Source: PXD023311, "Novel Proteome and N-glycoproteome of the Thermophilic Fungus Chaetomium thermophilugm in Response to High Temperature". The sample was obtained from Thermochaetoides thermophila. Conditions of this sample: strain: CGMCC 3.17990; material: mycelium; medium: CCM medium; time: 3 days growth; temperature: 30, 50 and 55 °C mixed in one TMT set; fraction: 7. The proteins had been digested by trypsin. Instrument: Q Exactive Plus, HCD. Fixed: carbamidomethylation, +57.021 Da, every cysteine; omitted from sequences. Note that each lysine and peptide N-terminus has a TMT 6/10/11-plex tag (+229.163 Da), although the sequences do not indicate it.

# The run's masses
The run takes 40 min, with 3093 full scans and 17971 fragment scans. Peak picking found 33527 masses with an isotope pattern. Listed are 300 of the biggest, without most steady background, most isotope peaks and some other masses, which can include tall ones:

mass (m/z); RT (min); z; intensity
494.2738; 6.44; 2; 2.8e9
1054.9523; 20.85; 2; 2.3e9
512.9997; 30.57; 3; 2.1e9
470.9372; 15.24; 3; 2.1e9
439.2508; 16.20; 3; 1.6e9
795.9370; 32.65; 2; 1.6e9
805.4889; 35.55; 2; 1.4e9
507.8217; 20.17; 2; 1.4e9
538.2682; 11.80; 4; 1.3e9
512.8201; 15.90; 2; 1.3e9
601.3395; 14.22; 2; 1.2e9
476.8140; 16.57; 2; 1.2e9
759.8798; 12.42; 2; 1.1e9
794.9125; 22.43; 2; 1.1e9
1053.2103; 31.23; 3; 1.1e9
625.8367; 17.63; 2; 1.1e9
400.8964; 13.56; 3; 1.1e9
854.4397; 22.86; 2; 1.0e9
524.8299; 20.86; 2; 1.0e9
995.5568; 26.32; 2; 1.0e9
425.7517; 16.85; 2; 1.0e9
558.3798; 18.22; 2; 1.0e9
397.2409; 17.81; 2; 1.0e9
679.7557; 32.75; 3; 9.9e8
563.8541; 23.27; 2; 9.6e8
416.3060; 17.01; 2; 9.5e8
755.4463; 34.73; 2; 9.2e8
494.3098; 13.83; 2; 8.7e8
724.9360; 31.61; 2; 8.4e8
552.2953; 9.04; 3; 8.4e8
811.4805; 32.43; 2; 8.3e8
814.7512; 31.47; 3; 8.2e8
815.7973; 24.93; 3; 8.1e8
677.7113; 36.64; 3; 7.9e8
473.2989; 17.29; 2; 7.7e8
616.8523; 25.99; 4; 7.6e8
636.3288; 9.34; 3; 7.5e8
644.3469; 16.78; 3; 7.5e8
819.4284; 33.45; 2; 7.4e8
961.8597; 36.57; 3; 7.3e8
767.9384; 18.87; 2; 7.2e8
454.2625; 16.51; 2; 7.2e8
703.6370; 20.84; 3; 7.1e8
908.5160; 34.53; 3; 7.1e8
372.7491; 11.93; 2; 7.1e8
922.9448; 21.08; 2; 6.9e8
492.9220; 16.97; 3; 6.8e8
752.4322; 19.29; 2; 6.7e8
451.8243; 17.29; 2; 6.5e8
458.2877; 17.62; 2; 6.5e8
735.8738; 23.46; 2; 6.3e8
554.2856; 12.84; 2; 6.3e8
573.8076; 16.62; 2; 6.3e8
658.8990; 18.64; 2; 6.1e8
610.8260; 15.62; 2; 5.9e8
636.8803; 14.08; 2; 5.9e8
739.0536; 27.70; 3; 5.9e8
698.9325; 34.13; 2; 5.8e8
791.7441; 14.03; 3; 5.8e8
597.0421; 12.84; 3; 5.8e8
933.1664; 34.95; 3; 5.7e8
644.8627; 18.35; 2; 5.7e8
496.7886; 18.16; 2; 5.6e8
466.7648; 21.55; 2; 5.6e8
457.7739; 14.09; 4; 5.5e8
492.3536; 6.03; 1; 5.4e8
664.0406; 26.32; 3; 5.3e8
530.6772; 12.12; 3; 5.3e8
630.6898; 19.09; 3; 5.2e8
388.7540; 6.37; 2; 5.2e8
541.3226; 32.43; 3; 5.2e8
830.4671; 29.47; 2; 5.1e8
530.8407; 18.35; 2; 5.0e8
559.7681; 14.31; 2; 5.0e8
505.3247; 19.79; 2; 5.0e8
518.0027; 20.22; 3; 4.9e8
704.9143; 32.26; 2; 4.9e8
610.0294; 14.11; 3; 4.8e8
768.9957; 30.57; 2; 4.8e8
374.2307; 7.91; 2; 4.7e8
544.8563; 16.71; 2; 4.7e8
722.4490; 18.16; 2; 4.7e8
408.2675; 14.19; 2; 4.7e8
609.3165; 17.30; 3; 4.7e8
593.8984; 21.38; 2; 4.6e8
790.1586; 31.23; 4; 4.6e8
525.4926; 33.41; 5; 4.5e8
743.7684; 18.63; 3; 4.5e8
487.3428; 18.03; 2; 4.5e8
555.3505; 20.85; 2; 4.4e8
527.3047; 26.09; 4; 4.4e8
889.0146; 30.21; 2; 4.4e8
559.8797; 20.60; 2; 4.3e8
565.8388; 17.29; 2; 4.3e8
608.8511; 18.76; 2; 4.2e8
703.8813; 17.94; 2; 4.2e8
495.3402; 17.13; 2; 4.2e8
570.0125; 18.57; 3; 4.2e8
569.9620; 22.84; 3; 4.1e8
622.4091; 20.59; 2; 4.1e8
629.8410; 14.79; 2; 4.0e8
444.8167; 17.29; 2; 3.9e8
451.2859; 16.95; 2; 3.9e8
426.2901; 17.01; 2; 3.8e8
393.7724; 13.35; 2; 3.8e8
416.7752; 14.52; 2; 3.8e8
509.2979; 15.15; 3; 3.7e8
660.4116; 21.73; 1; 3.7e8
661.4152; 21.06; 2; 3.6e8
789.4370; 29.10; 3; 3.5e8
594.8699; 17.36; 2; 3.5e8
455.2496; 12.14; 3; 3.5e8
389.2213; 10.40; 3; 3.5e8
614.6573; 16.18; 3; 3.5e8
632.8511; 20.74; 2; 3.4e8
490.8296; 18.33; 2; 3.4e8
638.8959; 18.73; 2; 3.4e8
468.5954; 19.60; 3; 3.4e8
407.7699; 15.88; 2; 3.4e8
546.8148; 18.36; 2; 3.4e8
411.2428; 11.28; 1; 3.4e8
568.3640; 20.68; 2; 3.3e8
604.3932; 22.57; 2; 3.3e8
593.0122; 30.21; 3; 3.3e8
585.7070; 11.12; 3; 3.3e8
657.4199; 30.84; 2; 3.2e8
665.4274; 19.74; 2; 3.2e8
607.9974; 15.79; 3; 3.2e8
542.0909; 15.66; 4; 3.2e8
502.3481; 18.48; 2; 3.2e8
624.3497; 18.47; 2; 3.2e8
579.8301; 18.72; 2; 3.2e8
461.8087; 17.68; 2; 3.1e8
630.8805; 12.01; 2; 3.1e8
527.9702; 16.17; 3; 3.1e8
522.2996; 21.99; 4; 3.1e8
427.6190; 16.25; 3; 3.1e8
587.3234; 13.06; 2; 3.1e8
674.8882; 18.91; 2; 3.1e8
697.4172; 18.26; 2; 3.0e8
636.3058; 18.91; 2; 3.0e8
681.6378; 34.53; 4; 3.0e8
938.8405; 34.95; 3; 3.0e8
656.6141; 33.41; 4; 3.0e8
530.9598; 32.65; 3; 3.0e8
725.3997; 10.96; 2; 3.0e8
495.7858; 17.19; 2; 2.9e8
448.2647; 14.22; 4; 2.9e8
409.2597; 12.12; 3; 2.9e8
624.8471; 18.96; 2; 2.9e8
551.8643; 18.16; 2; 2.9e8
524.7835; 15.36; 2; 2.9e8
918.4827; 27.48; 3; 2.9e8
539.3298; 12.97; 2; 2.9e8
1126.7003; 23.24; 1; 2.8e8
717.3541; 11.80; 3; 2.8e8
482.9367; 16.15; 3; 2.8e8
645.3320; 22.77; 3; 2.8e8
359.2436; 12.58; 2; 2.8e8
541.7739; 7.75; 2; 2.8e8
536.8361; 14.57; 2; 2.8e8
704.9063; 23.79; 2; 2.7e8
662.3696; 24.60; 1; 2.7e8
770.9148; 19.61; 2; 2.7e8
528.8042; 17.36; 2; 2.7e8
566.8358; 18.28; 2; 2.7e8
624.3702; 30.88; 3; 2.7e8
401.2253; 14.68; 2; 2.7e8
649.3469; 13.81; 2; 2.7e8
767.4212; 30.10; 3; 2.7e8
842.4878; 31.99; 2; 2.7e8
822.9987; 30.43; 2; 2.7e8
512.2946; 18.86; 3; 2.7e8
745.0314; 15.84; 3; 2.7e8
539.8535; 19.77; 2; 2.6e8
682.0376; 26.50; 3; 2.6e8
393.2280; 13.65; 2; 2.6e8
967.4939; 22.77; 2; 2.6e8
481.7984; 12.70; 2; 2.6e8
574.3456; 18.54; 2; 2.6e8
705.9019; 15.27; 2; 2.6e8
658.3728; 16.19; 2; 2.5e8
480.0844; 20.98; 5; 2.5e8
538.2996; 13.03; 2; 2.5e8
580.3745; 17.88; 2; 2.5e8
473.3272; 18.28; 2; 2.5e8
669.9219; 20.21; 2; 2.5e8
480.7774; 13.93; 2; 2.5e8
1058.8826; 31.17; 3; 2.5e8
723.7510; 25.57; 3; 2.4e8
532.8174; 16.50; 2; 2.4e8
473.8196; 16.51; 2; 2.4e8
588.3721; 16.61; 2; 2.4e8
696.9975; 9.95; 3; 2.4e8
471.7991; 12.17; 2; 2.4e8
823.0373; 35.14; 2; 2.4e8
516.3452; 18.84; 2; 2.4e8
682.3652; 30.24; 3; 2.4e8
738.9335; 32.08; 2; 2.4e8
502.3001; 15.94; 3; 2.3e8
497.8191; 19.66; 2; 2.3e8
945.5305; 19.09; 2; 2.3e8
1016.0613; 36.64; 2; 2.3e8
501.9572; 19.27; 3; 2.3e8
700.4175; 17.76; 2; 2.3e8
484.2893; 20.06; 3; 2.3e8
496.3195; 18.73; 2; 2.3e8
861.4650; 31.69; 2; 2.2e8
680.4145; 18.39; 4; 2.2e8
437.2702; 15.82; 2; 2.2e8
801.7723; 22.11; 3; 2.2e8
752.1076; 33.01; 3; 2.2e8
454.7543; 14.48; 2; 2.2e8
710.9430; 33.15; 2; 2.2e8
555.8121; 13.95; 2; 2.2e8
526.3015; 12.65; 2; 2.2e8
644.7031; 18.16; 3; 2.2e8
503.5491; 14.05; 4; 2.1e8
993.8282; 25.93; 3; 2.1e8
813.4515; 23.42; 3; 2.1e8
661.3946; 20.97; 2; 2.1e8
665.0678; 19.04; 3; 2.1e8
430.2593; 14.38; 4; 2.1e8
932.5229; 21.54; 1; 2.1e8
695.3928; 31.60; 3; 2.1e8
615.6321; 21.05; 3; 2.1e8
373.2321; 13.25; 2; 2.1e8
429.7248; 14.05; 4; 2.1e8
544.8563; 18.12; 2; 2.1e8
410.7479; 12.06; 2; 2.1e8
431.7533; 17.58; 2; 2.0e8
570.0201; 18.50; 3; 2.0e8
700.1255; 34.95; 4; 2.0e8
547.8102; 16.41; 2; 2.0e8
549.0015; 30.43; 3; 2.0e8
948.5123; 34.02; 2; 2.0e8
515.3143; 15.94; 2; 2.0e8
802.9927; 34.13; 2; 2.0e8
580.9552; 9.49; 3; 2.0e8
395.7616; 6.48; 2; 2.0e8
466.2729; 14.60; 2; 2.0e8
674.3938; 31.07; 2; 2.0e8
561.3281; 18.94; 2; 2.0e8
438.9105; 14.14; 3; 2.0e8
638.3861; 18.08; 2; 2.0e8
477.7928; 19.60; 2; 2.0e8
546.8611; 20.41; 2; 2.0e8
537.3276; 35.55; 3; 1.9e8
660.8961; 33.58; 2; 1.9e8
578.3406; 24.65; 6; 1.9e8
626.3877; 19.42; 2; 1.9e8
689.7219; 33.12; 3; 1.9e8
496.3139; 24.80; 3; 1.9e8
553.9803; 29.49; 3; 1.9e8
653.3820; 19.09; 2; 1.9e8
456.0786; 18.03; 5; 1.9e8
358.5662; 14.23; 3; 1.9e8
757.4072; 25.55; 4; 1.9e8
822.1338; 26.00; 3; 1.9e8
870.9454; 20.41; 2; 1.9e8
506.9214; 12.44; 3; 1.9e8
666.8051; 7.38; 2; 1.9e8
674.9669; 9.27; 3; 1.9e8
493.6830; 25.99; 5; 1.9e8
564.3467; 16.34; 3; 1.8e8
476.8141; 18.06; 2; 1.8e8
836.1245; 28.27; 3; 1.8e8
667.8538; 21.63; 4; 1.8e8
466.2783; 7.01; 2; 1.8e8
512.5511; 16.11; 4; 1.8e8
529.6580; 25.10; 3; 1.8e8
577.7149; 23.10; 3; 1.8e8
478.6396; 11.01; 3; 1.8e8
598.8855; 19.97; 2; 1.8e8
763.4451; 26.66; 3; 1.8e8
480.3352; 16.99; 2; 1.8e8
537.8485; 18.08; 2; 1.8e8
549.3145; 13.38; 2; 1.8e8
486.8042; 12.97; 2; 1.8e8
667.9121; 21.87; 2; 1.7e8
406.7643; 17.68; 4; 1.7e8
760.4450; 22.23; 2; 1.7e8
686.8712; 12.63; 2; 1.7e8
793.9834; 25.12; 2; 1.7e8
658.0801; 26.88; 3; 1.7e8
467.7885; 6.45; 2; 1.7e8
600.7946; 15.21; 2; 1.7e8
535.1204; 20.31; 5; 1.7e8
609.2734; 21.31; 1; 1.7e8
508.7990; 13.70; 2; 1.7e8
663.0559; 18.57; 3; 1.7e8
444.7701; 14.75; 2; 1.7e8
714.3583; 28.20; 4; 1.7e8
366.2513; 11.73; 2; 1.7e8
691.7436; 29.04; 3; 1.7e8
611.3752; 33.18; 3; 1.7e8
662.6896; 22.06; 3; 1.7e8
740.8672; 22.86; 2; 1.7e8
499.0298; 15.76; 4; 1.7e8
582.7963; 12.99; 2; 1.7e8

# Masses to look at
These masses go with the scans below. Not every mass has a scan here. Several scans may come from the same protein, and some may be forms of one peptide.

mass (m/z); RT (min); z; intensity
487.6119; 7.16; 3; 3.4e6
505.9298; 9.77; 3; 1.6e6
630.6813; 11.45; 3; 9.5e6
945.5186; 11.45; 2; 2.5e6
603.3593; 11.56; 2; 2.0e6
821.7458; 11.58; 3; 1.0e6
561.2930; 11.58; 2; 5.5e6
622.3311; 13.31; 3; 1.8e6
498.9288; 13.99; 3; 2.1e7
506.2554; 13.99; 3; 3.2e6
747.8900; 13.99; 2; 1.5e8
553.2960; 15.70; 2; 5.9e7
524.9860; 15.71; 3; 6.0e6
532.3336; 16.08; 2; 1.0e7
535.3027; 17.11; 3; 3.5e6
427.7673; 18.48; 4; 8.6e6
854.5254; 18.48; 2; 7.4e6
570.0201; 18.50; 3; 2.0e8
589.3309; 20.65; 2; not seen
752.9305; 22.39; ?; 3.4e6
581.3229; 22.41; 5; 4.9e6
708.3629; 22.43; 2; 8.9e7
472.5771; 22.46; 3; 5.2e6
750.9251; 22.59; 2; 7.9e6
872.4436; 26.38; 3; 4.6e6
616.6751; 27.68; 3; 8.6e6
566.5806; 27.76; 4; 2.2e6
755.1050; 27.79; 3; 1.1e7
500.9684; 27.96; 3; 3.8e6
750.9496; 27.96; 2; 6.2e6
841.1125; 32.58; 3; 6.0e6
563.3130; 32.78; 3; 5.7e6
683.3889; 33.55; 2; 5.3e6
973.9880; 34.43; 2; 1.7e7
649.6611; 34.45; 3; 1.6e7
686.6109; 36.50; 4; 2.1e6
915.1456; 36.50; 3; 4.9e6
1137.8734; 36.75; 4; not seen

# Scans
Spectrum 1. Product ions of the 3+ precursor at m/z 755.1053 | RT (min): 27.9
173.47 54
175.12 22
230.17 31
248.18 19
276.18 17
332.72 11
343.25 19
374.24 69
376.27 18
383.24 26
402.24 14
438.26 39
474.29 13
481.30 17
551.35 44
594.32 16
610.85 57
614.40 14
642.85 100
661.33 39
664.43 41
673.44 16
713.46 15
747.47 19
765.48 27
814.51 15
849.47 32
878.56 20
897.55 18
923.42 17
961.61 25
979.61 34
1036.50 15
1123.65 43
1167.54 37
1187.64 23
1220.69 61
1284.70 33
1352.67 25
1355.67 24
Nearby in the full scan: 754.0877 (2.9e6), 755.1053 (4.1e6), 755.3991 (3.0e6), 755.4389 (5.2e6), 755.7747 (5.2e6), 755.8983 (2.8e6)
Possible peptides:
* AHLLTLTPPEM[Oxidation]TVLVGGLR - very strong
Peak annotations:
175.12 y1
402.24 y4
614.40 y6
713.46 y7
814.51 y8
1187.64 y11
594.32 y11++
1284.70 y12
642.85 y12++
438.26 b2
551.35 b3
276.18 b3++
664.43 b4
332.72 b4++
765.48 b5
383.24 b5++
878.56 b6
979.61 b7
897.55 y9-CH4SO
1123.65 y11-CH4SO
1220.69 y12-CH4SO
610.85 y12-CH4SO++
747.47 b5-H2O
374.24 b5-H2O++
481.30 b7-H2O++
230.17 tag ion

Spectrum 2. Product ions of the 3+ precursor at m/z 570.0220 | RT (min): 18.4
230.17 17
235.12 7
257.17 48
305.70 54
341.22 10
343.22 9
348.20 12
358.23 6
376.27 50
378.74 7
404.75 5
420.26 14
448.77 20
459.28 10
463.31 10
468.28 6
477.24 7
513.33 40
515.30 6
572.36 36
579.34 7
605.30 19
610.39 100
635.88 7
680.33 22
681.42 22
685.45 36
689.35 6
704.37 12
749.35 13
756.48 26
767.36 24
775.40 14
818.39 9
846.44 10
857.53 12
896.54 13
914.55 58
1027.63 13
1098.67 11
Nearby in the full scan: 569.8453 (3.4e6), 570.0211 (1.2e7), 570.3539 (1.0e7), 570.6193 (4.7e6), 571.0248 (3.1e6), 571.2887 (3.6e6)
Possible peptides:
* QTILATGIAPHK - very strong
Peak annotations:
376.27 y1
513.33 y2
257.17 y2++
610.39 y3
305.70 y3++
681.42 y4
341.22 y4++
358.23 b1
459.28 b2
572.36 b3
685.45 b4
756.48 b5
857.53 b6
914.55 b7
1027.63 b8
1098.67 b9
468.28 y7-NH3++
896.54 b7-H2O
235.12 internal PH
230.17 tag ion

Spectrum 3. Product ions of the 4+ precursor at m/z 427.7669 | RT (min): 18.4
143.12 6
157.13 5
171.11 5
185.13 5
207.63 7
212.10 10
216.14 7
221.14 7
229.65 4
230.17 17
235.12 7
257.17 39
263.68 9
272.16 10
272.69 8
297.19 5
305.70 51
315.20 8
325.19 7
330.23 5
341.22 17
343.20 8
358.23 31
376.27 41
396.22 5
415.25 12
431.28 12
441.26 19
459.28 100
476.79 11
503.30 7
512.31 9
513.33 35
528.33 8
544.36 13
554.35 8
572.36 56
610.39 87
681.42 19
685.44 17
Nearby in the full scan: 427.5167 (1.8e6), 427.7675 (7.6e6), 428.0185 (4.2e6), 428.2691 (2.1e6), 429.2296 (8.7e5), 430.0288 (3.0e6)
Same neutral mass as scan 2, in a different charge state and at about the same time. Shared peaks include that scan's b4, y1, y2, y2++, y3, y3++, y4 and y4++.
Possible peptides:
* QTILATGIAPHK - very strong
Peak annotations:
376.27 y1
513.33 y2
257.17 y2++
610.39 y3
305.70 y3++
681.42 y4
341.22 y4++
476.79 y7++
512.31 y8++
358.23 b1
459.28 b2
572.36 b3
685.44 b4
503.30 y8-H2O++
441.26 b2-H2O
554.35 b3-H2O
330.23 a1
431.28 a2
544.36 a3
143.12 internal GI-CO
157.13 internal LA-CO
171.11 internal GI
185.13 internal LA
235.12 internal PH
272.16 internal TGI
343.20 internal LATG
230.17 tag ion

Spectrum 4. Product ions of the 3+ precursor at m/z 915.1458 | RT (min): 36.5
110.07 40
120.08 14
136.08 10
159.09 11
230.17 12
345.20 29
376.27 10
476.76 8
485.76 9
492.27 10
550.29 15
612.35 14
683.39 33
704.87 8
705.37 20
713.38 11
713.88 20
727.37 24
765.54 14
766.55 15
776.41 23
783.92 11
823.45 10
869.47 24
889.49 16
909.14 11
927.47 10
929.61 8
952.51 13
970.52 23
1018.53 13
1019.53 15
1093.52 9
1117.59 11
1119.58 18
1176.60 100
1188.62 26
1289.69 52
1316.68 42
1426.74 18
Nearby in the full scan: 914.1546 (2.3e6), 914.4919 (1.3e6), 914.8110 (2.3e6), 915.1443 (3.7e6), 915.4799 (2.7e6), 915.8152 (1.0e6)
Possible peptides:
* DPGLAWTFAQHLGTEIAMASQIR as its M+1 isotope - very strong
Peak annotations:
705.37 y6
776.41 y7
889.49 y8
1018.53 y9
1119.58 y10
1176.60 y11
1289.69 y12
1426.74 y13
713.88 y13++
345.20 b1
612.35 b4
683.39 b5
869.47 b6
970.52 b7
1117.59 b8
1188.62 b9
1316.68 b10
727.37 b11++
783.92 b12++
927.47 b15++
1019.53 b17++
704.87 y13-H2O++
952.51 b7-H2O
909.14 prec-NH3+++
110.07 imm H
120.08 imm F
159.09 imm W
230.17 tag ion

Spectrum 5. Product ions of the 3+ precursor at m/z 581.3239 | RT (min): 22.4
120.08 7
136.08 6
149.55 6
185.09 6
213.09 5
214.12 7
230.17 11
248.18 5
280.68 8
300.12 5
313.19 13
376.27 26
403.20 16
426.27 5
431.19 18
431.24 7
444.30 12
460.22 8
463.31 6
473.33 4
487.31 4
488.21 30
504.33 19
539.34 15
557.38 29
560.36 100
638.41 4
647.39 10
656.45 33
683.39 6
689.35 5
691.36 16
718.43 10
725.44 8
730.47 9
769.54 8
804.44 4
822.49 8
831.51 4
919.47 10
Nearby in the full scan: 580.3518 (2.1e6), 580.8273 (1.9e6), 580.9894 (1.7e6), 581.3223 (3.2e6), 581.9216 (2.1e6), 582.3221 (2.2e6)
Possible peptides:
* GGSPYIDPSVYK as its M+1 isotope - very strong
Peak annotations:
376.27 y1
539.34 y2
638.41 y3
725.44 y4
822.49 y5
431.24 b3
691.36 b5
804.44 b6
919.47 b7
300.12 internal DPS
136.08 imm Y
230.17 tag ion

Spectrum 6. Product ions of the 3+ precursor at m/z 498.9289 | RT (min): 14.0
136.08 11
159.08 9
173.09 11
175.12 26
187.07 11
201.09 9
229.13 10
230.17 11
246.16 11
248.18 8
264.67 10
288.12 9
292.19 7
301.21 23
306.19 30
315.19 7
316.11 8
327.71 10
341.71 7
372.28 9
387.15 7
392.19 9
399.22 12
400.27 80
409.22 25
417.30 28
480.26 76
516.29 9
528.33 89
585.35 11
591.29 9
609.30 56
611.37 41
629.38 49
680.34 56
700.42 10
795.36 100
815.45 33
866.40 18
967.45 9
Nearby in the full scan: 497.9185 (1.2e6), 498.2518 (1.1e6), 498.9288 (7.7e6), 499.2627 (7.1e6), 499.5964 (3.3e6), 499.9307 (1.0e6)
Possible peptides:
* AVQTADAEAYAR - very strong
Peak annotations:
175.12 y1
246.16 y2
409.22 y3
480.26 y4
609.30 y5
680.34 y6
795.36 y7
866.40 y8
967.45 y9
301.21 b1
400.27 b2
528.33 b3
629.38 b4
700.42 b5
815.45 b6
229.13 y2-NH3
392.19 y3-NH3
591.29 y5-H2O
611.37 b4-H2O
372.28 a2
159.08 internal AD-CO
173.09 internal TA
187.07 internal AD
201.09 internal AE
288.12 internal TAD
316.11 internal DAE
387.15 internal ADAE
136.08 imm Y
230.17 tag ion

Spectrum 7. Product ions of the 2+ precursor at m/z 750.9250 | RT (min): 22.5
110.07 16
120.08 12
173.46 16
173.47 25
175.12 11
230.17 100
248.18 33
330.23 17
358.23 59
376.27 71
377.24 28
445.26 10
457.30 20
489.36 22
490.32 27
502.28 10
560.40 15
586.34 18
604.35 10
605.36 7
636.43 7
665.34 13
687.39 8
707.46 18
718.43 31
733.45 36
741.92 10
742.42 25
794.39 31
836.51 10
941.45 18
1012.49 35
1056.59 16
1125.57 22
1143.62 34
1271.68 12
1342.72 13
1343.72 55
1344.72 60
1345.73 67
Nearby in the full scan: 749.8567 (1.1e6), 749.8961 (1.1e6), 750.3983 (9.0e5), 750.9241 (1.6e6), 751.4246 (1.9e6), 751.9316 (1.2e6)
Possible peptides:
* QSGYEFAIK - very strong
Peak annotations:
376.27 y1
489.36 y2
560.40 y3
707.46 y4
836.51 y5
1056.59 y7
1143.62 y8
358.23 b1
445.26 b2
502.28 b3
665.34 b4
794.39 b5
941.45 b6
1012.49 b7
1125.57 b8
330.23 a1
741.92 prec-H2O++
742.42 prec-NH3++
120.08 imm F
230.17 tag ion

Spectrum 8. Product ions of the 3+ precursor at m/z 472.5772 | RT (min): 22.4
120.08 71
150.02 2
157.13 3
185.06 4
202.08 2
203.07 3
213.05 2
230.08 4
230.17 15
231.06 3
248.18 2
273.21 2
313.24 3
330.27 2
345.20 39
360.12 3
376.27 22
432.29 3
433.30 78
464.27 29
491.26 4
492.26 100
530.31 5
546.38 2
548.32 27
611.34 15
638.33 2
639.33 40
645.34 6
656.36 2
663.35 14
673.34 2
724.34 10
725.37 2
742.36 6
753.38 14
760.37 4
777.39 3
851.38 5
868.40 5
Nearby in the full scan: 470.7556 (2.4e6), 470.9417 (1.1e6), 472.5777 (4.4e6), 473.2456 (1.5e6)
Possible peptides:
* DFFNDDGK - very strong
Peak annotations:
376.27 y1
433.30 y2
548.32 y3
663.35 y4
777.39 y5
345.20 b1
492.26 b2
639.33 b3
753.38 b4
868.40 b5
530.31 y3-H2O
645.34 y4-H2O
760.37 y5-NH3
851.38 b5-NH3
464.27 a2
611.34 a3
202.08 internal ND-CO
203.07 internal DD-CO
230.08 internal ND
231.06 internal DD
120.08 imm F
230.17 tag ion

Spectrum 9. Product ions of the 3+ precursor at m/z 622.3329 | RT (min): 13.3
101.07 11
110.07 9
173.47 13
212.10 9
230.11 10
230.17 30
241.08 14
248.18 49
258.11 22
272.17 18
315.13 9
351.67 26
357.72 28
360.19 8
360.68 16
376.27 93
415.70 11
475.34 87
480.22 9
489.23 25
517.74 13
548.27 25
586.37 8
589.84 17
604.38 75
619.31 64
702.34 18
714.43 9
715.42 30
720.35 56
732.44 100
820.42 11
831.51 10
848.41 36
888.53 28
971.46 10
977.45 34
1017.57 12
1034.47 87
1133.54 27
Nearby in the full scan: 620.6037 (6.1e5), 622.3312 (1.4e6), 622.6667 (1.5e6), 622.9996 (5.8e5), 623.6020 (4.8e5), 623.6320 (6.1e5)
Possible peptides:
* ASCATQEGVQEVK - very strong
Peak annotations:
376.27 y1
475.34 y2
604.38 y3
732.44 y4
831.51 y5
888.53 y6
1017.57 y7
548.27 b3
619.31 b4
720.35 b5
848.41 b6
977.45 b7
1034.47 b8
1133.54 b9
586.37 y3-H2O
714.43 y4-H2O
715.42 y4-NH3
357.72 y4-H2O++
702.34 b5-H2O
820.42 a6
212.10 internal TQ-H2O
230.11 internal TQ
258.11 internal QE
315.13 internal QEG
101.07 imm Q
230.17 tag ion

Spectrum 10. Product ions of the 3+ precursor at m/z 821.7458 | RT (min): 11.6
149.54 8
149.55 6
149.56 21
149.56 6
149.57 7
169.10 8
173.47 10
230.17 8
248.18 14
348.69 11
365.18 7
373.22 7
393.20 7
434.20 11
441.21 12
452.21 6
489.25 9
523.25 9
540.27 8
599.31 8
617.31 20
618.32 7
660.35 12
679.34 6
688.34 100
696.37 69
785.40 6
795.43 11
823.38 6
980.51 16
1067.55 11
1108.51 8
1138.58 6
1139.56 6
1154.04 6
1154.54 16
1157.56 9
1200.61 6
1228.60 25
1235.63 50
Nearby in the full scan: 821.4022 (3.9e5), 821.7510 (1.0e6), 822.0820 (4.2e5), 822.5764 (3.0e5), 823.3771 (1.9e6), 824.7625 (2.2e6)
Possible peptides:
* SGDQAPPSTSAPASGQVPPETPR - very strong
Peak annotations:
373.22 y3
599.31 y5
696.37 y6
348.69 y6++
795.43 y7
980.51 y9
1067.55 y10
1138.58 y11
1235.63 y12
618.32 y12++
489.25 b3
617.31 b4
688.34 b5
785.40 b6
1157.56 b10
1228.60 b11
679.34 y6-NH3
660.35 a5
169.10 internal AP
441.21 internal PASGQ
540.27 internal PASGQV
230.17 tag ion

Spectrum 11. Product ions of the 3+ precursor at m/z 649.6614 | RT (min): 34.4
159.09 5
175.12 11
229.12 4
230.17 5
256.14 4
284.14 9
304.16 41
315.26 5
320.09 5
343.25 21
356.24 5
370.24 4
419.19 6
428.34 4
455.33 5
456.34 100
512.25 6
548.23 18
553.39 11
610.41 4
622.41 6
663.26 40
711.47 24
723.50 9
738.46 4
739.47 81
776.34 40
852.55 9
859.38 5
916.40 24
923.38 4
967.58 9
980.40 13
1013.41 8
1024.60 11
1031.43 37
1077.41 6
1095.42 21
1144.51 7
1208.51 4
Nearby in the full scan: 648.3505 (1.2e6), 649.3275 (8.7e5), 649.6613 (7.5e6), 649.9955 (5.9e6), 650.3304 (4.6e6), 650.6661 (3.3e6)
Possible peptides:
* LLPWLDGM[Oxidation]LDEDER - very strong
Peak annotations:
175.12 y1
304.16 y2
419.19 y3
548.23 y4
663.26 y5
776.34 y6
923.38 y7
980.40 y8
1095.42 y9
1208.51 y10
343.25 b1
456.34 b2
553.39 b3
739.47 b4
852.55 b5
967.58 b6
1024.60 b7
859.38 y7-CH4SO
916.40 y8-CH4SO
1031.43 y9-CH4SO
1077.41 y9-H2O
1144.51 y10-CH4SO
315.26 a1
428.34 a2
711.47 a4
229.12 internal LD
256.14 internal PW-CO
284.14 internal PW
320.09 internal DGM[Oxidation]
512.25 internal PWLD
159.09 imm W
230.17 tag ion

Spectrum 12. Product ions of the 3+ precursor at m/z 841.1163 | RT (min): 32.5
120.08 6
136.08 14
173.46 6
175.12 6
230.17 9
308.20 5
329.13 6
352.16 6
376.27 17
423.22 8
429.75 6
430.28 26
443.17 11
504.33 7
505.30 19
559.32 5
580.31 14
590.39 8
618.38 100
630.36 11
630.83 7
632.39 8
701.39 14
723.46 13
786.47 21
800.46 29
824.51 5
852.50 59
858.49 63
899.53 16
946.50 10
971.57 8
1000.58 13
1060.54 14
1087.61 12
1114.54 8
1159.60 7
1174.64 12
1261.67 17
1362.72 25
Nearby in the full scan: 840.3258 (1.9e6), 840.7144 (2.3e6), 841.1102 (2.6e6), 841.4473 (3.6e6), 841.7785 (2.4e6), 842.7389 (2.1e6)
Possible peptides:
* GFAIPACNVTSSSTVVAALEAAR - very strong
Peak annotations:
175.12 y1
559.32 y5
630.36 y6
701.39 y7
800.46 y8
899.53 y9
1000.58 y10
1087.61 y11
1174.64 y12
1261.67 y13
1362.72 y14
505.30 b3
618.38 b4
786.47 b6
946.50 b7
1060.54 b8
1159.60 b9
590.39 a4
329.13 internal PAC
443.17 internal PACN
120.08 imm F
230.17 tag ion

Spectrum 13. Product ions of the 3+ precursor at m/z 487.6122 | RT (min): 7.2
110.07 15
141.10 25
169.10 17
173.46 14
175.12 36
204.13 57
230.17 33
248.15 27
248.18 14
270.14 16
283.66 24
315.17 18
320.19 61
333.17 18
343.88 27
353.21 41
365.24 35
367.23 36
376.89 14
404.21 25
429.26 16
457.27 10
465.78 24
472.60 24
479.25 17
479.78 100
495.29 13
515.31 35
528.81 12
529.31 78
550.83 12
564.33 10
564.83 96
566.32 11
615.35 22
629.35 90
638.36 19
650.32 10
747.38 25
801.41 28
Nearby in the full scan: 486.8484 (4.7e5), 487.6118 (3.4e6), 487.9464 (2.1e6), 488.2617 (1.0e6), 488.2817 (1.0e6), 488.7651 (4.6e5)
Possible peptides: none found

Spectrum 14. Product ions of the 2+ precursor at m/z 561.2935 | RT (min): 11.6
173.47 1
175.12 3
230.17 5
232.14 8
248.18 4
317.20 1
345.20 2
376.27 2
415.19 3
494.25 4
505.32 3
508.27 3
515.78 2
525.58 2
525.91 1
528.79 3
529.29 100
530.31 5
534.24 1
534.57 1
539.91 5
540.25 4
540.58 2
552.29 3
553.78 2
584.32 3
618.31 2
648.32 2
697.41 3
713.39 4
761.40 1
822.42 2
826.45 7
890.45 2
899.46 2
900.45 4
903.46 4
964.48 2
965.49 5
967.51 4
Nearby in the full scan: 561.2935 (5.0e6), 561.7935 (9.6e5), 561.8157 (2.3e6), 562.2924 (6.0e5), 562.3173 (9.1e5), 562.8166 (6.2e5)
Possible peptides:
* DGM[Oxidation]VLEGR - moderate
Peak annotations:
175.12 y1
232.14 y2
345.20 b1
648.32 b4
761.40 b5
890.45 b6
713.39 y7-CH4SO
584.32 b4-CH4SO
697.41 b5-CH4SO
826.45 b6-CH4SO
317.20 a1
529.29 prec-CH4SO++
552.29 prec-H2O++
230.17 tag ion

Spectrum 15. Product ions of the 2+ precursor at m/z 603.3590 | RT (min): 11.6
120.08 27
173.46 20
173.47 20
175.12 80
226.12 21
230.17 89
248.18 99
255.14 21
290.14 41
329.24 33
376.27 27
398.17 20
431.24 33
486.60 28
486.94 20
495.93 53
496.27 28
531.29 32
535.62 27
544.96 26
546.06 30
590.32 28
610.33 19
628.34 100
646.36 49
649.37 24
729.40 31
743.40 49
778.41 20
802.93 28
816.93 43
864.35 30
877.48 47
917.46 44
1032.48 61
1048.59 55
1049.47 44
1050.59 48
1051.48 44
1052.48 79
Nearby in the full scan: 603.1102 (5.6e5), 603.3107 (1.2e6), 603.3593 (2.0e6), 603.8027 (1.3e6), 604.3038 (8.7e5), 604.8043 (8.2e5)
Possible peptides:
* VVEGSEK - strong
Peak annotations:
376.27 y1
649.37 y4
778.41 y5
877.48 y6
329.24 b1
230.17 tag ion
Likely co-fragmented peptide: LCSPTEDR [z=2] - y1 175.12, y2 290.14, b3 590.32, y7 864.35, b6 917.46, b7 1032.48

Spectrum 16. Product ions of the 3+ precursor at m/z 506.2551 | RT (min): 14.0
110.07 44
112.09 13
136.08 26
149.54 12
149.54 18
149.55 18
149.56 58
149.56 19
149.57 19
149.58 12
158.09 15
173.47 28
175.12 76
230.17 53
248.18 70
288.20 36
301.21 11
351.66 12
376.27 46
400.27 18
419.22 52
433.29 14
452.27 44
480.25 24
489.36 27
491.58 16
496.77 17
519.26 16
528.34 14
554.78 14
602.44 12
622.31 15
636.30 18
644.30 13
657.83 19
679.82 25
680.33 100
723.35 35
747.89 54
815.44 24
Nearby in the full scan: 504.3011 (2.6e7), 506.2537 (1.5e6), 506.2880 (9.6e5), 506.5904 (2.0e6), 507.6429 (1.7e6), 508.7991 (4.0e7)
Possible peptides: no confident match

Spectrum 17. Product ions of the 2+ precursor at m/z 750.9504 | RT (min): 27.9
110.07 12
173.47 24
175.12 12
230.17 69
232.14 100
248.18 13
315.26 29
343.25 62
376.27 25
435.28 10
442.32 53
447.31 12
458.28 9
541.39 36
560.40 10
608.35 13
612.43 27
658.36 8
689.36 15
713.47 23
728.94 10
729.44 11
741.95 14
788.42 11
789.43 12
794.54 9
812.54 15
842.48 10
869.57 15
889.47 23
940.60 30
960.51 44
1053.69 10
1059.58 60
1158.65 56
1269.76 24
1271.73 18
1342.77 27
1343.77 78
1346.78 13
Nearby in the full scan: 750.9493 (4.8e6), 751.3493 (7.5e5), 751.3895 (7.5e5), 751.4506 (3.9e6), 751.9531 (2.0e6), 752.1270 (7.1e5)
Possible peptides:
* LVVATVGAITDGR - very strong
Peak annotations:
175.12 y1
232.14 y2
689.36 y7
788.42 y8
889.47 y9
960.51 y10
1059.58 y11
1158.65 y12
343.25 b1
442.32 b2
541.39 b3
612.43 b4
713.47 b5
812.54 b6
869.57 b7
940.60 b8
1053.69 b9
1269.76 b11
794.54 b6-H2O
315.26 a1
741.95 prec-H2O++
230.17 tag ion

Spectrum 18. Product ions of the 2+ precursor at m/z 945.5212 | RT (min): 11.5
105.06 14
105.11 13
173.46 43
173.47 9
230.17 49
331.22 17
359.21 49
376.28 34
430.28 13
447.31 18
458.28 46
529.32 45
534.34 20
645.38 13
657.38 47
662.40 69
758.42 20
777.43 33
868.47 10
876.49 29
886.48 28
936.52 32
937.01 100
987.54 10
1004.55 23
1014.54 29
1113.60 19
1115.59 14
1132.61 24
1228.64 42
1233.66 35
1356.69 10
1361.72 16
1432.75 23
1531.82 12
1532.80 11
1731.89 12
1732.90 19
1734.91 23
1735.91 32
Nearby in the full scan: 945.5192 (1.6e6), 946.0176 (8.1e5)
Possible peptides:
* EVAQTQQVDQSAK - very strong
Peak annotations:
376.28 y1
447.31 y2
534.34 y3
662.40 y4
777.43 y5
876.49 y6
1004.55 y7
1132.61 y8
1233.66 y9
1361.72 y10
1432.75 y11
1531.82 y12
359.21 b1
458.28 b2
529.32 b3
657.38 b4
758.42 b5
886.48 b6
1014.54 b7
1113.60 b8
1228.64 b9
1356.69 b10
645.38 y4-NH3
987.54 y7-NH3
1115.59 y8-NH3
868.47 b6-H2O
331.22 a1
430.28 a2
936.52 prec-H2O++
937.01 prec-NH3++
230.17 tag ion

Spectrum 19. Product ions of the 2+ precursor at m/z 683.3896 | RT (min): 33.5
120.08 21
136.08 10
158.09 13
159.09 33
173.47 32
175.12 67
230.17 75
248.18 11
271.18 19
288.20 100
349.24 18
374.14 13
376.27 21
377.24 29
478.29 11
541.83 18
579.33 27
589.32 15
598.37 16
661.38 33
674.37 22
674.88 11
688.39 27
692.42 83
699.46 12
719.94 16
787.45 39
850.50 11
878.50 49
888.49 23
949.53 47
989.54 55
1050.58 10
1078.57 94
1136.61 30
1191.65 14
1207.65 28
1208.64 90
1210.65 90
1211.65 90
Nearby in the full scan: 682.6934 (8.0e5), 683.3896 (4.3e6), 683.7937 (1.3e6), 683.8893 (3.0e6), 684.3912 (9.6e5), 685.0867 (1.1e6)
Possible peptides:
* FTTLWAELR - very strong
Peak annotations:
175.12 y1
288.20 y2
888.49 y7
989.54 y8
377.24 b1
478.29 b2
579.33 b3
692.42 b4
878.50 b5
949.53 b6
1078.57 b7
1191.65 b8
158.09 y1-NH3
271.18 y2-NH3
349.24 a1
850.50 a5
1050.58 a7
120.08 imm F
159.09 imm W
230.17 tag ion

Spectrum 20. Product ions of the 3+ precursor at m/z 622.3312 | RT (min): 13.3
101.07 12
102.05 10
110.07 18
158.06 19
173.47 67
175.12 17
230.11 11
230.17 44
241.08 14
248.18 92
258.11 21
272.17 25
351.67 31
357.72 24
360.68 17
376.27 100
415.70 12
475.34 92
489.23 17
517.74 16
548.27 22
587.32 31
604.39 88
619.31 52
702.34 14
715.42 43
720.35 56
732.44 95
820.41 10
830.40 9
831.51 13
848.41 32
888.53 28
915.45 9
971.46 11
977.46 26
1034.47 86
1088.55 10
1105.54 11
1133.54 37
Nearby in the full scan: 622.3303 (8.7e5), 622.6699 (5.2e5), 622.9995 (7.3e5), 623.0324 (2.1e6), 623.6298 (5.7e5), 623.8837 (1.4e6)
The same precursor as scan 9 and at about the same time. The peaks in common include that scan's b8, b9, y1, y2, y3, y4, y5 and y6.
Possible peptides:
* ASCATQEGVQEVK - very strong
Peak annotations:
376.27 y1
475.34 y2
604.39 y3
732.44 y4
831.51 y5
888.53 y6
548.27 b3
619.31 b4
720.35 b5
848.41 b6
977.46 b7
1034.47 b8
1133.54 b9
715.42 y4-NH3
357.72 y4-H2O++
702.34 b5-H2O
830.40 b6-H2O
1105.54 a9
230.11 internal TQ
258.11 internal QE
101.07 imm Q
102.05 imm E
230.17 tag ion

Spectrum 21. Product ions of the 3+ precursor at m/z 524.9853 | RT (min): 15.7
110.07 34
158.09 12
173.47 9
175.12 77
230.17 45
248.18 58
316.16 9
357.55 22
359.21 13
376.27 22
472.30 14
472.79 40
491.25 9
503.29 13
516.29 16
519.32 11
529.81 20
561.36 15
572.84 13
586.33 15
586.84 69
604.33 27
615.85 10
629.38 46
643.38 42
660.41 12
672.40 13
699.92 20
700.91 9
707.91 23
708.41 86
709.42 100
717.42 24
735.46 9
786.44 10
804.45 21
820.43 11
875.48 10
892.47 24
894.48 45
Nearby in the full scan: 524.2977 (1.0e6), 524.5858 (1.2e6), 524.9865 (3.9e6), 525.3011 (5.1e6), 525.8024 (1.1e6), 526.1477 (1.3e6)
Possible peptides:
* LKEDNNLIR - very strong
Peak annotations:
175.12 y1
629.38 y5
615.85 y8++
472.79 b4++
529.81 b5++
586.84 b6++
643.38 b7++
699.92 b8++
158.09 y1-NH3
519.32 prec-NH3+++
230.17 tag ion

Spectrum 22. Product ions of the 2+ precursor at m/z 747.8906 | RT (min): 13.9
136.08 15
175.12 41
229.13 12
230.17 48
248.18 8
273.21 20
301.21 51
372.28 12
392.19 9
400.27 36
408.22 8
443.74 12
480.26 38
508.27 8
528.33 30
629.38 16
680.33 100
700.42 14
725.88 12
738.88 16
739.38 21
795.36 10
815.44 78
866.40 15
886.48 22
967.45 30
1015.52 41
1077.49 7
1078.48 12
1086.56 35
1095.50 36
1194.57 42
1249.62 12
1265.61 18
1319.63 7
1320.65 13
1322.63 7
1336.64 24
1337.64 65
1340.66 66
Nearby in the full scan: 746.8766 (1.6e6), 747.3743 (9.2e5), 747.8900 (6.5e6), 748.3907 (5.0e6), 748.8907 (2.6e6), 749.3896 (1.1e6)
The same neutral mass as scan 6, in a different charge state and at about the same time. The peaks in common include scan 6's b5, b6, y1, y4, y6, y7, y8 and y9.
Possible peptides:
* AVQTADAEAYAR - very strong
Peak annotations:
175.12 y1
480.26 y4
680.33 y6
795.36 y7
866.40 y8
967.45 y9
1095.50 y10
1194.57 y11
301.21 b1
400.27 b2
528.33 b3
629.38 b4
700.42 b5
815.44 b6
886.48 b7
1015.52 b8
1086.56 b9
1249.62 b10
229.13 y2-NH3
392.19 y3-NH3
1077.49 y10-H2O
1078.48 y10-NH3
273.21 a1
372.28 a2
738.88 prec-H2O++
739.38 prec-NH3++
136.08 imm Y
230.17 tag ion

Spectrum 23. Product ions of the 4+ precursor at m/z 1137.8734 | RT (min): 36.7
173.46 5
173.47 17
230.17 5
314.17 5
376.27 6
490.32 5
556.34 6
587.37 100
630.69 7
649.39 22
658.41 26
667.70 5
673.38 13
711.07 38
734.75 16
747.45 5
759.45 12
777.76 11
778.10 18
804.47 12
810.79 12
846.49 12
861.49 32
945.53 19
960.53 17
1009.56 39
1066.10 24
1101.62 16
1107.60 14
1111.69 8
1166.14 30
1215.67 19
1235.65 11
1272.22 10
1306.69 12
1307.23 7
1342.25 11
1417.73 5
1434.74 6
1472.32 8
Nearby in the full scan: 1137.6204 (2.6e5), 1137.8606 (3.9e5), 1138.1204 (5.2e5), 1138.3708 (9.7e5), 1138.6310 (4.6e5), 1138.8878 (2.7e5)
Possible peptides:
* LAPQKDWPVNNPAQLAEVLSALEAVQAQFNSTAPGGK as its M+1 isotope - very strong
Peak annotations:
376.27 y1
490.32 y3
587.37 y4
658.41 y5
759.45 y6
846.49 y7
960.53 y8
1107.60 y9
1235.65 y10
1306.69 y11
1434.74 y12
1111.69 b6
556.34 b6++
649.39 b7++
747.45 b9++
804.47 b10++
861.49 b11++
945.53 b13++
1009.56 b14++
1066.10 b15++
1101.62 b16++
1166.14 b17++
1215.67 b18++
1272.22 b19++
1472.32 b23++
1417.73 y12-NH3
1307.23 b20-NH3++
1342.25 b21-H2O++
314.17 internal LAE
230.17 tag ion

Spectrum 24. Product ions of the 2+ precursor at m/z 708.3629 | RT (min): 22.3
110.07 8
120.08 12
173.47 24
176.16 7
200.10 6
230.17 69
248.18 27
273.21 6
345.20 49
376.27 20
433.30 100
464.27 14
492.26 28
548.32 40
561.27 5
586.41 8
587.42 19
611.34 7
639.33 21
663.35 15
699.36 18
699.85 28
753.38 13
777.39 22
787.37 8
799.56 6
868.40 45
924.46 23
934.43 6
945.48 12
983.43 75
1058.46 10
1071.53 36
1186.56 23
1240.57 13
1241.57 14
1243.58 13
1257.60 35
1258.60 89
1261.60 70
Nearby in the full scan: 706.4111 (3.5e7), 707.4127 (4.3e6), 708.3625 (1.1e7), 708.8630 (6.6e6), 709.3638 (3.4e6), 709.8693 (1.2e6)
Same neutral mass as scan 8, in a different charge state and at about the same time. Recurring here: that scan's b3, b4, b5, y1, y2, y3, y4 and y5.
Possible peptides:
* DFFNDDGK - very strong
Peak annotations:
376.27 y1
433.30 y2
548.32 y3
663.35 y4
777.39 y5
924.46 y6
1071.53 y7
345.20 b1
492.26 b2
639.33 b3
753.38 b4
868.40 b5
983.43 b6
464.27 a2
611.34 a3
699.36 prec-H2O++
699.85 prec-NH3++
120.08 imm F
230.17 tag ion

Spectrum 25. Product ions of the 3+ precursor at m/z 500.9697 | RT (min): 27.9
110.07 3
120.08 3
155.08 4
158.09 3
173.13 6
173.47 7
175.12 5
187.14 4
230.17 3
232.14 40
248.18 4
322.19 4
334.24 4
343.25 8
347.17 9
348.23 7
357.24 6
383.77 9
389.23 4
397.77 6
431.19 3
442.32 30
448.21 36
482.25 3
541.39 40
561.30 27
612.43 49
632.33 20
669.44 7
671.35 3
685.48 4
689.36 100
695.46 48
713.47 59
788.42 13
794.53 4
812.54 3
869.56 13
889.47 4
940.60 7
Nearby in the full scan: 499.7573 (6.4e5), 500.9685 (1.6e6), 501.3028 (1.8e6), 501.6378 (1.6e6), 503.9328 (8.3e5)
Same neutral mass as scan 17, at another charge and at about the same time. Recurring here: scan 17's b6, b7, b8, y1, y2, y7, y8 and y9.
Possible peptides:
* LVVATVGAITDGR - very strong
Peak annotations:
175.12 y1
232.14 y2
347.17 y3
448.21 y4
561.30 y5
632.33 y6
689.36 y7
788.42 y8
889.47 y9
343.25 b1
442.32 b2
541.39 b3
612.43 b4
713.47 b5
812.54 b6
869.56 b7
940.60 b8
158.09 y1-NH3
431.19 y4-NH3
671.35 y7-H2O
695.46 b5-H2O
794.53 b6-H2O
685.48 a5
230.17 tag ion

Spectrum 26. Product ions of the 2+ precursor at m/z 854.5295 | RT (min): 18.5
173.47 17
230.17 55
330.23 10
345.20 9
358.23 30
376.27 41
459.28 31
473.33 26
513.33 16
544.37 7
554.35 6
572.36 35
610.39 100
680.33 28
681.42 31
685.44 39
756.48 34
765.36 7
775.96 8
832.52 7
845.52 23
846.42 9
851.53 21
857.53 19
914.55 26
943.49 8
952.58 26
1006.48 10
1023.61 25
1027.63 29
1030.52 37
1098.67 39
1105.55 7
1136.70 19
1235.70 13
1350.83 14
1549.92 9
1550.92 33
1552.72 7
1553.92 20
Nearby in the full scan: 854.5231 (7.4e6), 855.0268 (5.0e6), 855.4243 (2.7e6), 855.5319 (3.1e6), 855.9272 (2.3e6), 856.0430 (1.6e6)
Same neutral mass as scan 2, at another charge and at about the same time. Recurring here: that scan's b6, b7, b8, b9, y1, y2, y3 and y4.
Possible peptides:
* QTILATGIAPHK - very strong
Peak annotations:
376.27 y1
513.33 y2
610.39 y3
681.42 y4
851.53 y6
952.58 y7
1023.61 y8
1136.70 y9
1350.83 y11
358.23 b1
459.28 b2
572.36 b3
685.44 b4
756.48 b5
857.53 b6
914.55 b7
1027.63 b8
1098.67 b9
554.35 b3-H2O
330.23 a1
544.37 a3
845.52 prec-H2O++
230.17 tag ion
Likely co-fragmented peptide: GMFDSPAAVQQSSR [z=2] - b4 680.33, y9 943.49, b8 1006.48, y10 1030.52, b9 1105.55

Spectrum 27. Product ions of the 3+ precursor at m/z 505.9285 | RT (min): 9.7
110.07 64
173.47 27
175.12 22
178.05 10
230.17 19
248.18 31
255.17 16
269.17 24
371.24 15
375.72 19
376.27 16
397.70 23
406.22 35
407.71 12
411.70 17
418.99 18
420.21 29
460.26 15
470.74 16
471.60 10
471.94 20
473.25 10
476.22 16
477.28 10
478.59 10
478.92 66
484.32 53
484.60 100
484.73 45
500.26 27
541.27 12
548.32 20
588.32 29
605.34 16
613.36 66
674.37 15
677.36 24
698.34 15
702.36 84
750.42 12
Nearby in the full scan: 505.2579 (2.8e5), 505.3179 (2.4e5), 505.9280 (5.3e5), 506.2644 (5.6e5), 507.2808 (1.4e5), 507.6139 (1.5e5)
Possible peptides:
* ETQNHELLM[Oxidation]R - very strong
Peak annotations:
175.12 y1
548.32 y4
677.36 y5
407.71 y6++
460.26 b2
588.32 b3
702.36 b4
420.21 b5++
484.73 b6++
541.27 b7++
371.24 y3-CH4SO
484.32 y4-CH4SO
613.36 y5-CH4SO
750.42 y6-CH4SO
375.72 y6-CH4SO++
411.70 b5-NH3++
476.22 b6-NH3++
674.37 a4
484.60 prec-CH4SO+++
500.26 prec-NH3+++
110.07 imm H
230.17 tag ion

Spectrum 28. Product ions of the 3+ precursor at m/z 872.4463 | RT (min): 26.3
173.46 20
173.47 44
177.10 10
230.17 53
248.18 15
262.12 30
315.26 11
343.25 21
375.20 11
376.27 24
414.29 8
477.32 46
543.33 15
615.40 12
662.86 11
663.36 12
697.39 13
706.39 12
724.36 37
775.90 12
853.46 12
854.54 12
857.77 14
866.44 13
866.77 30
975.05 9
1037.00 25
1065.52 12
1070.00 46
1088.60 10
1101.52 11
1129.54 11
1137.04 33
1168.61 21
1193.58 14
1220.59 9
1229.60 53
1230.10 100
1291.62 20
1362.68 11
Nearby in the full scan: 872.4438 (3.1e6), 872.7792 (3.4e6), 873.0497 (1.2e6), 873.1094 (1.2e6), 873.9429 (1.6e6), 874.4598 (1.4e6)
Possible peptides:
* LAEYFSLDRPENTEEDTK - very strong
Peak annotations:
376.27 y1
477.32 y2
1065.52 y7
1291.62 y9
724.36 y10++
1037.00 y15++
1101.52 y16++
1137.04 y17++
343.25 b1
414.29 b2
543.33 b3
706.39 b4
853.46 b5
1168.61 b8
662.86 b9++
775.90 b11++
1070.00 b16++
315.26 a1
866.44 prec-H2O+++
866.77 prec-NH3+++
230.17 tag ion
663.36 b9++ isotope

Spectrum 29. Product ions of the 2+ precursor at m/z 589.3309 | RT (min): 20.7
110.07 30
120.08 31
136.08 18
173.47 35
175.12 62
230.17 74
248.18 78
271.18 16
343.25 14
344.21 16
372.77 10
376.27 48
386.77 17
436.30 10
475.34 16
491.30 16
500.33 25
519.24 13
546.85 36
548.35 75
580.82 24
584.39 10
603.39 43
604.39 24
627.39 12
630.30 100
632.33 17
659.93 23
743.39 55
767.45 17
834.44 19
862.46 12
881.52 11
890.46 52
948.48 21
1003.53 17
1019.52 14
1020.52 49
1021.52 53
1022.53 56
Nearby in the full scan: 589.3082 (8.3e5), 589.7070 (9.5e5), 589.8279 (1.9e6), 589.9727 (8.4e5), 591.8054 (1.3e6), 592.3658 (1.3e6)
Possible peptides:
* NGGGDLFLR - very strong
Peak annotations:
175.12 y1
548.35 y4
834.44 y8
344.21 b1
630.30 b5
743.39 b6
890.46 b7
1003.53 b8
271.18 y2-NH3
862.46 a7
580.82 prec-NH3++
120.08 imm F
230.17 tag ion

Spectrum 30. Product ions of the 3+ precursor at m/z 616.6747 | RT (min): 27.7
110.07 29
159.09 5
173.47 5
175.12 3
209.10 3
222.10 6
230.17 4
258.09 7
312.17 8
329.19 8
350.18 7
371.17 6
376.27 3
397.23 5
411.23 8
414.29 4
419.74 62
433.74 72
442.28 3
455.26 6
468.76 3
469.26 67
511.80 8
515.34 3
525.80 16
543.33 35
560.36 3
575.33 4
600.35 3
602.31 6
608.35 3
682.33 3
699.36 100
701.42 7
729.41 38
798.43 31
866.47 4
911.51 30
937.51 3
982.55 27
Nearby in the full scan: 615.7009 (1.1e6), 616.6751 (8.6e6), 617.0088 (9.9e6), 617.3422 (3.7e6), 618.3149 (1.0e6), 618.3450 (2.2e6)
Possible peptides:
* LAEWHAIVPCIPGR - very strong
Peak annotations:
175.12 y1
329.19 y3
442.28 y4
602.31 y5
699.36 y6
350.18 y6++
798.43 y7
911.51 y8
982.55 y9
414.29 b2
543.33 b3
729.41 b4
866.47 b5
433.74 b5++
937.51 b6
469.26 b6++
525.80 b7++
575.33 b8++
312.17 y3-NH3
682.33 y6-NH3
515.34 a3
701.42 a4
209.10 internal HA
258.09 internal PC
371.17 internal PCI
110.07 imm H
159.09 imm W
230.17 tag ion

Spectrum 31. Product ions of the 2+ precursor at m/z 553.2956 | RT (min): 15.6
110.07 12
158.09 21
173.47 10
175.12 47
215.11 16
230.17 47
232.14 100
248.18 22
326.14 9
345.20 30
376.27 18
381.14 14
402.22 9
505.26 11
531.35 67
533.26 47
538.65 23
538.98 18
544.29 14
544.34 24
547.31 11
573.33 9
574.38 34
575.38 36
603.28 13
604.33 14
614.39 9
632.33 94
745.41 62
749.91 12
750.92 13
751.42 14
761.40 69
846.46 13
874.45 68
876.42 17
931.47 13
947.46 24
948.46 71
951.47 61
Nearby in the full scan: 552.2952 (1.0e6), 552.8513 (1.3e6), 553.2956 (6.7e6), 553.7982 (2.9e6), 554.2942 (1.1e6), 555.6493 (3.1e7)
Possible peptides:
* DGMVLEGR - very strong
Peak annotations:
175.12 y1
232.14 y2
573.33 y5
761.40 y7
345.20 b1
402.22 b2
533.26 b3
632.33 b4
745.41 b5
874.45 b6
931.47 b7
158.09 y1-NH3
215.11 y2-NH3
505.26 a3
604.33 a4
846.46 a6
544.29 prec-H2O++
230.17 tag ion

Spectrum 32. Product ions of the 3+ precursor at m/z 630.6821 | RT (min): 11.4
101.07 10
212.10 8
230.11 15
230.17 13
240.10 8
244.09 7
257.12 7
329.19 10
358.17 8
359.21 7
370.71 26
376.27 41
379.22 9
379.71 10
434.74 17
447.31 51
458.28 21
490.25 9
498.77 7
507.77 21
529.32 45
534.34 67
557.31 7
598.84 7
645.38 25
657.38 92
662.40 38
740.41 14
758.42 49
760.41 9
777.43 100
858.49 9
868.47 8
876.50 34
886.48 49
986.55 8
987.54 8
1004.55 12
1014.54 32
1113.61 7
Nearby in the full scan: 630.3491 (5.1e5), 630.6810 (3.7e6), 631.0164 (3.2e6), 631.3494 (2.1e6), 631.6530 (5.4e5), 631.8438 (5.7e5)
The same neutral mass as scan 18, at another charge and at about the same time. Recurring here: scan 18's b8, y1, y2, y3, y4, y5, y6 and y7.
Possible peptides:
* EVAQTQQVDQSAK - very strong
Peak annotations:
376.27 y1
447.31 y2
534.34 y3
662.40 y4
777.43 y5
876.50 y6
1004.55 y7
359.21 b1
458.28 b2
529.32 b3
657.38 b4
758.42 b5
886.48 b6
1014.54 b7
1113.61 b8
645.38 y4-NH3
760.41 y5-NH3
858.49 y6-H2O
986.55 y7-H2O
987.54 y7-NH3
740.41 b5-H2O
868.47 b6-H2O
212.10 internal QT-H2O
230.11 internal QT
244.09 internal DQ
257.12 internal QQ
358.17 internal QTQ
101.07 imm Q
230.17 tag ion

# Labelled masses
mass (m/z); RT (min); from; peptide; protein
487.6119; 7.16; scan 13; no label; -
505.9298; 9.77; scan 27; ETQNHELLM[Oxidation]R; ethanolamine kinase (G0S0G1)
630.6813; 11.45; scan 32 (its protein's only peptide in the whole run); EVAQTQQVDQSAK; Replication factor C subunit 5 (G0S1J1) (rests on one peptide)
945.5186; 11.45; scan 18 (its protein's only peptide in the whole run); EVAQTQQVDQSAK; Replication factor C subunit 5 (G0S1J1) (rests on one peptide)
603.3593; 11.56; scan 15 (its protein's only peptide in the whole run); VVEGSEK; COQ3 (rests on one peptide)
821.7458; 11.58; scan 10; SGDQAPPSTSAPASGQVPPETPR; AMP deaminase (G0RZJ7)
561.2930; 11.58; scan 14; DGM[Oxidation]VLEGR (uncertain); Translation initiation factor 4B-like protein (G0S6U9), if the peptide is right
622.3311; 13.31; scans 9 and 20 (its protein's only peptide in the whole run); ASCATQEGVQEVK; NOG1 (rests on one peptide)
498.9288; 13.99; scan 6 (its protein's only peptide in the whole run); AVQTADAEAYAR; GTP-binding protein ypt5 (G0SHY4) (rests on one peptide)
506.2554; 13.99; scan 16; no label; -
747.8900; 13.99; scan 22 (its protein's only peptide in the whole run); AVQTADAEAYAR; GTP-binding protein ypt5 (G0SHY4) (rests on one peptide)
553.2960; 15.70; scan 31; DGMVLEGR; Translation initiation factor 4B-like protein (G0S6U9)
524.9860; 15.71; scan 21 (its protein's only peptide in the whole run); LKEDNNLIR; BTB/POZ domain-containing protein (G0S1N7) (rests on one peptide)
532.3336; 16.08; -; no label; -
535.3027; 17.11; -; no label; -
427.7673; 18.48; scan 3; QTILATGIAPHK; katG
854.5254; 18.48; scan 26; QTILATGIAPHK; katG
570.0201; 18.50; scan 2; QTILATGIAPHK; katG
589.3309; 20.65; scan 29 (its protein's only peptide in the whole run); NGGGDLFLR; ubiquitinyl hydrolase 1 (G0SF90) (rests on one peptide)
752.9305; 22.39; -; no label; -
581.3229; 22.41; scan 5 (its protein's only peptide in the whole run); GGSPYIDPSVYK as its M+1 isotope; NADH:flavin oxidoreductase/NADH oxidase N-terminal domain-containing protein (G0S9V6) (rests on one peptide)
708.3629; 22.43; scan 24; DFFNDDGK; Translation initiation factor 4B-like protein (G0S6U9)
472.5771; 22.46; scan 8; DFFNDDGK; Translation initiation factor 4B-like protein (G0S6U9)
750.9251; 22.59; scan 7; QSGYEFAIK; AMP deaminase (G0RZJ7)
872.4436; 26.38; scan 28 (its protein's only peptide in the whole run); LAEYFSLDRPENTEEDTK; TATA-binding protein-associated factor mot1 (G0S6C0) (rests on one peptide)
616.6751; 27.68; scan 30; LAEWHAIVPCIPGR; ethanolamine kinase (G0S0G1)
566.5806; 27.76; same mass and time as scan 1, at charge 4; AHLLTLTPPEM[Oxidation]TVLVGGLR; katG
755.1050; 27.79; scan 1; AHLLTLTPPEM[Oxidation]TVLVGGLR; katG
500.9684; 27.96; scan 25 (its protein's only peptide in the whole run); LVVATVGAITDGR; NADH:flavin oxidoreductase/NADH oxidase N-terminal domain-containing protein (G0S9V6) (rests on one peptide)
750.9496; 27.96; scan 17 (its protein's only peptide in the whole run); LVVATVGAITDGR; NADH:flavin oxidoreductase/NADH oxidase N-terminal domain-containing protein (G0S9V6) (rests on one peptide)
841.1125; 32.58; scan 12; GFAIPACNVTSSSTVVAALEAAR; Fructose-bisphosphate aldolase (G0SD09)
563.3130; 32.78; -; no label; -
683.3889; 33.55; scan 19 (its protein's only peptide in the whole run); FTTLWAELR; GH18 domain-containing protein (G0SG65) (rests on one peptide)
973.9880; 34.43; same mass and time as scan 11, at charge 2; LLPWLDGM[Oxidation]LDEDER; Fructose-bisphosphate aldolase (G0SD09)
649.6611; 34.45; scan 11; LLPWLDGM[Oxidation]LDEDER; Fructose-bisphosphate aldolase (G0SD09)
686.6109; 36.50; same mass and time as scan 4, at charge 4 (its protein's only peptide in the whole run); DPGLAWTFAQHLGTEIAMASQIR as its M+1 isotope; NADH:flavin oxidoreductase/NADH oxidase N-terminal domain-containing protein (G0S9V6) (rests on one peptide)
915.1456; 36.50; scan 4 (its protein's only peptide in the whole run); DPGLAWTFAQHLGTEIAMASQIR as its M+1 isotope; NADH:flavin oxidoreductase/NADH oxidase N-terminal domain-containing protein (G0S9V6) (rests on one peptide)
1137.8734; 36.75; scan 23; LAPQKDWPVNNPAQLAEVLSALEAVQAQFNSTAPGGK as its M+1 isotope; katG

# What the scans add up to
- Scans 1, 2, 3, 23 and 26: 3 peptides of Catalase-peroxidase (katG, G0SFS6, Chaetomium thermophilum). These scans cover residues 448-459, 487-523 and 596-614 of its 723 residues.
- Scans 4, 5, 17 and 25: 3 peptides of NADH:flavin oxidoreductase/NADH oxidase N-terminal domain-containing protein (CTHT_0047330, G0S9V6, Chaetomium thermophilum). These scans cover residues 344-356, 379-401 and 408-419 of its 424 residues.
- Scans 7 and 10: 2 peptides of AMP deaminase (CTHT_0003200, G0RZJ7, Chaetomium thermophilum). These scans cover residues 371-393 and 906-914 of its 1142 residues.
- Scans 8, 24 and 31: 2 peptides of Translation initiation factor 4B-like protein (CTHT_0026950, G0S6U9, Chaetomium thermophilum). These scans cover residues 135-142 and 191-198 of its 526 residues. Scan 14 may belong here too.
- Scans 11 and 12: 2 peptides of Fructose-bisphosphate aldolase (CTHT_0050360, G0SD09, Chaetomium thermophilum). These scans cover residues 30-52 and 118-131 of its 337 residues.
- Scans 27 and 30: 2 peptides of ethanolamine kinase (CTHT_0009900, G0S0G1, Chaetomium thermophilum). These scans cover residues 114-123 and 166-179 of its 437 residues.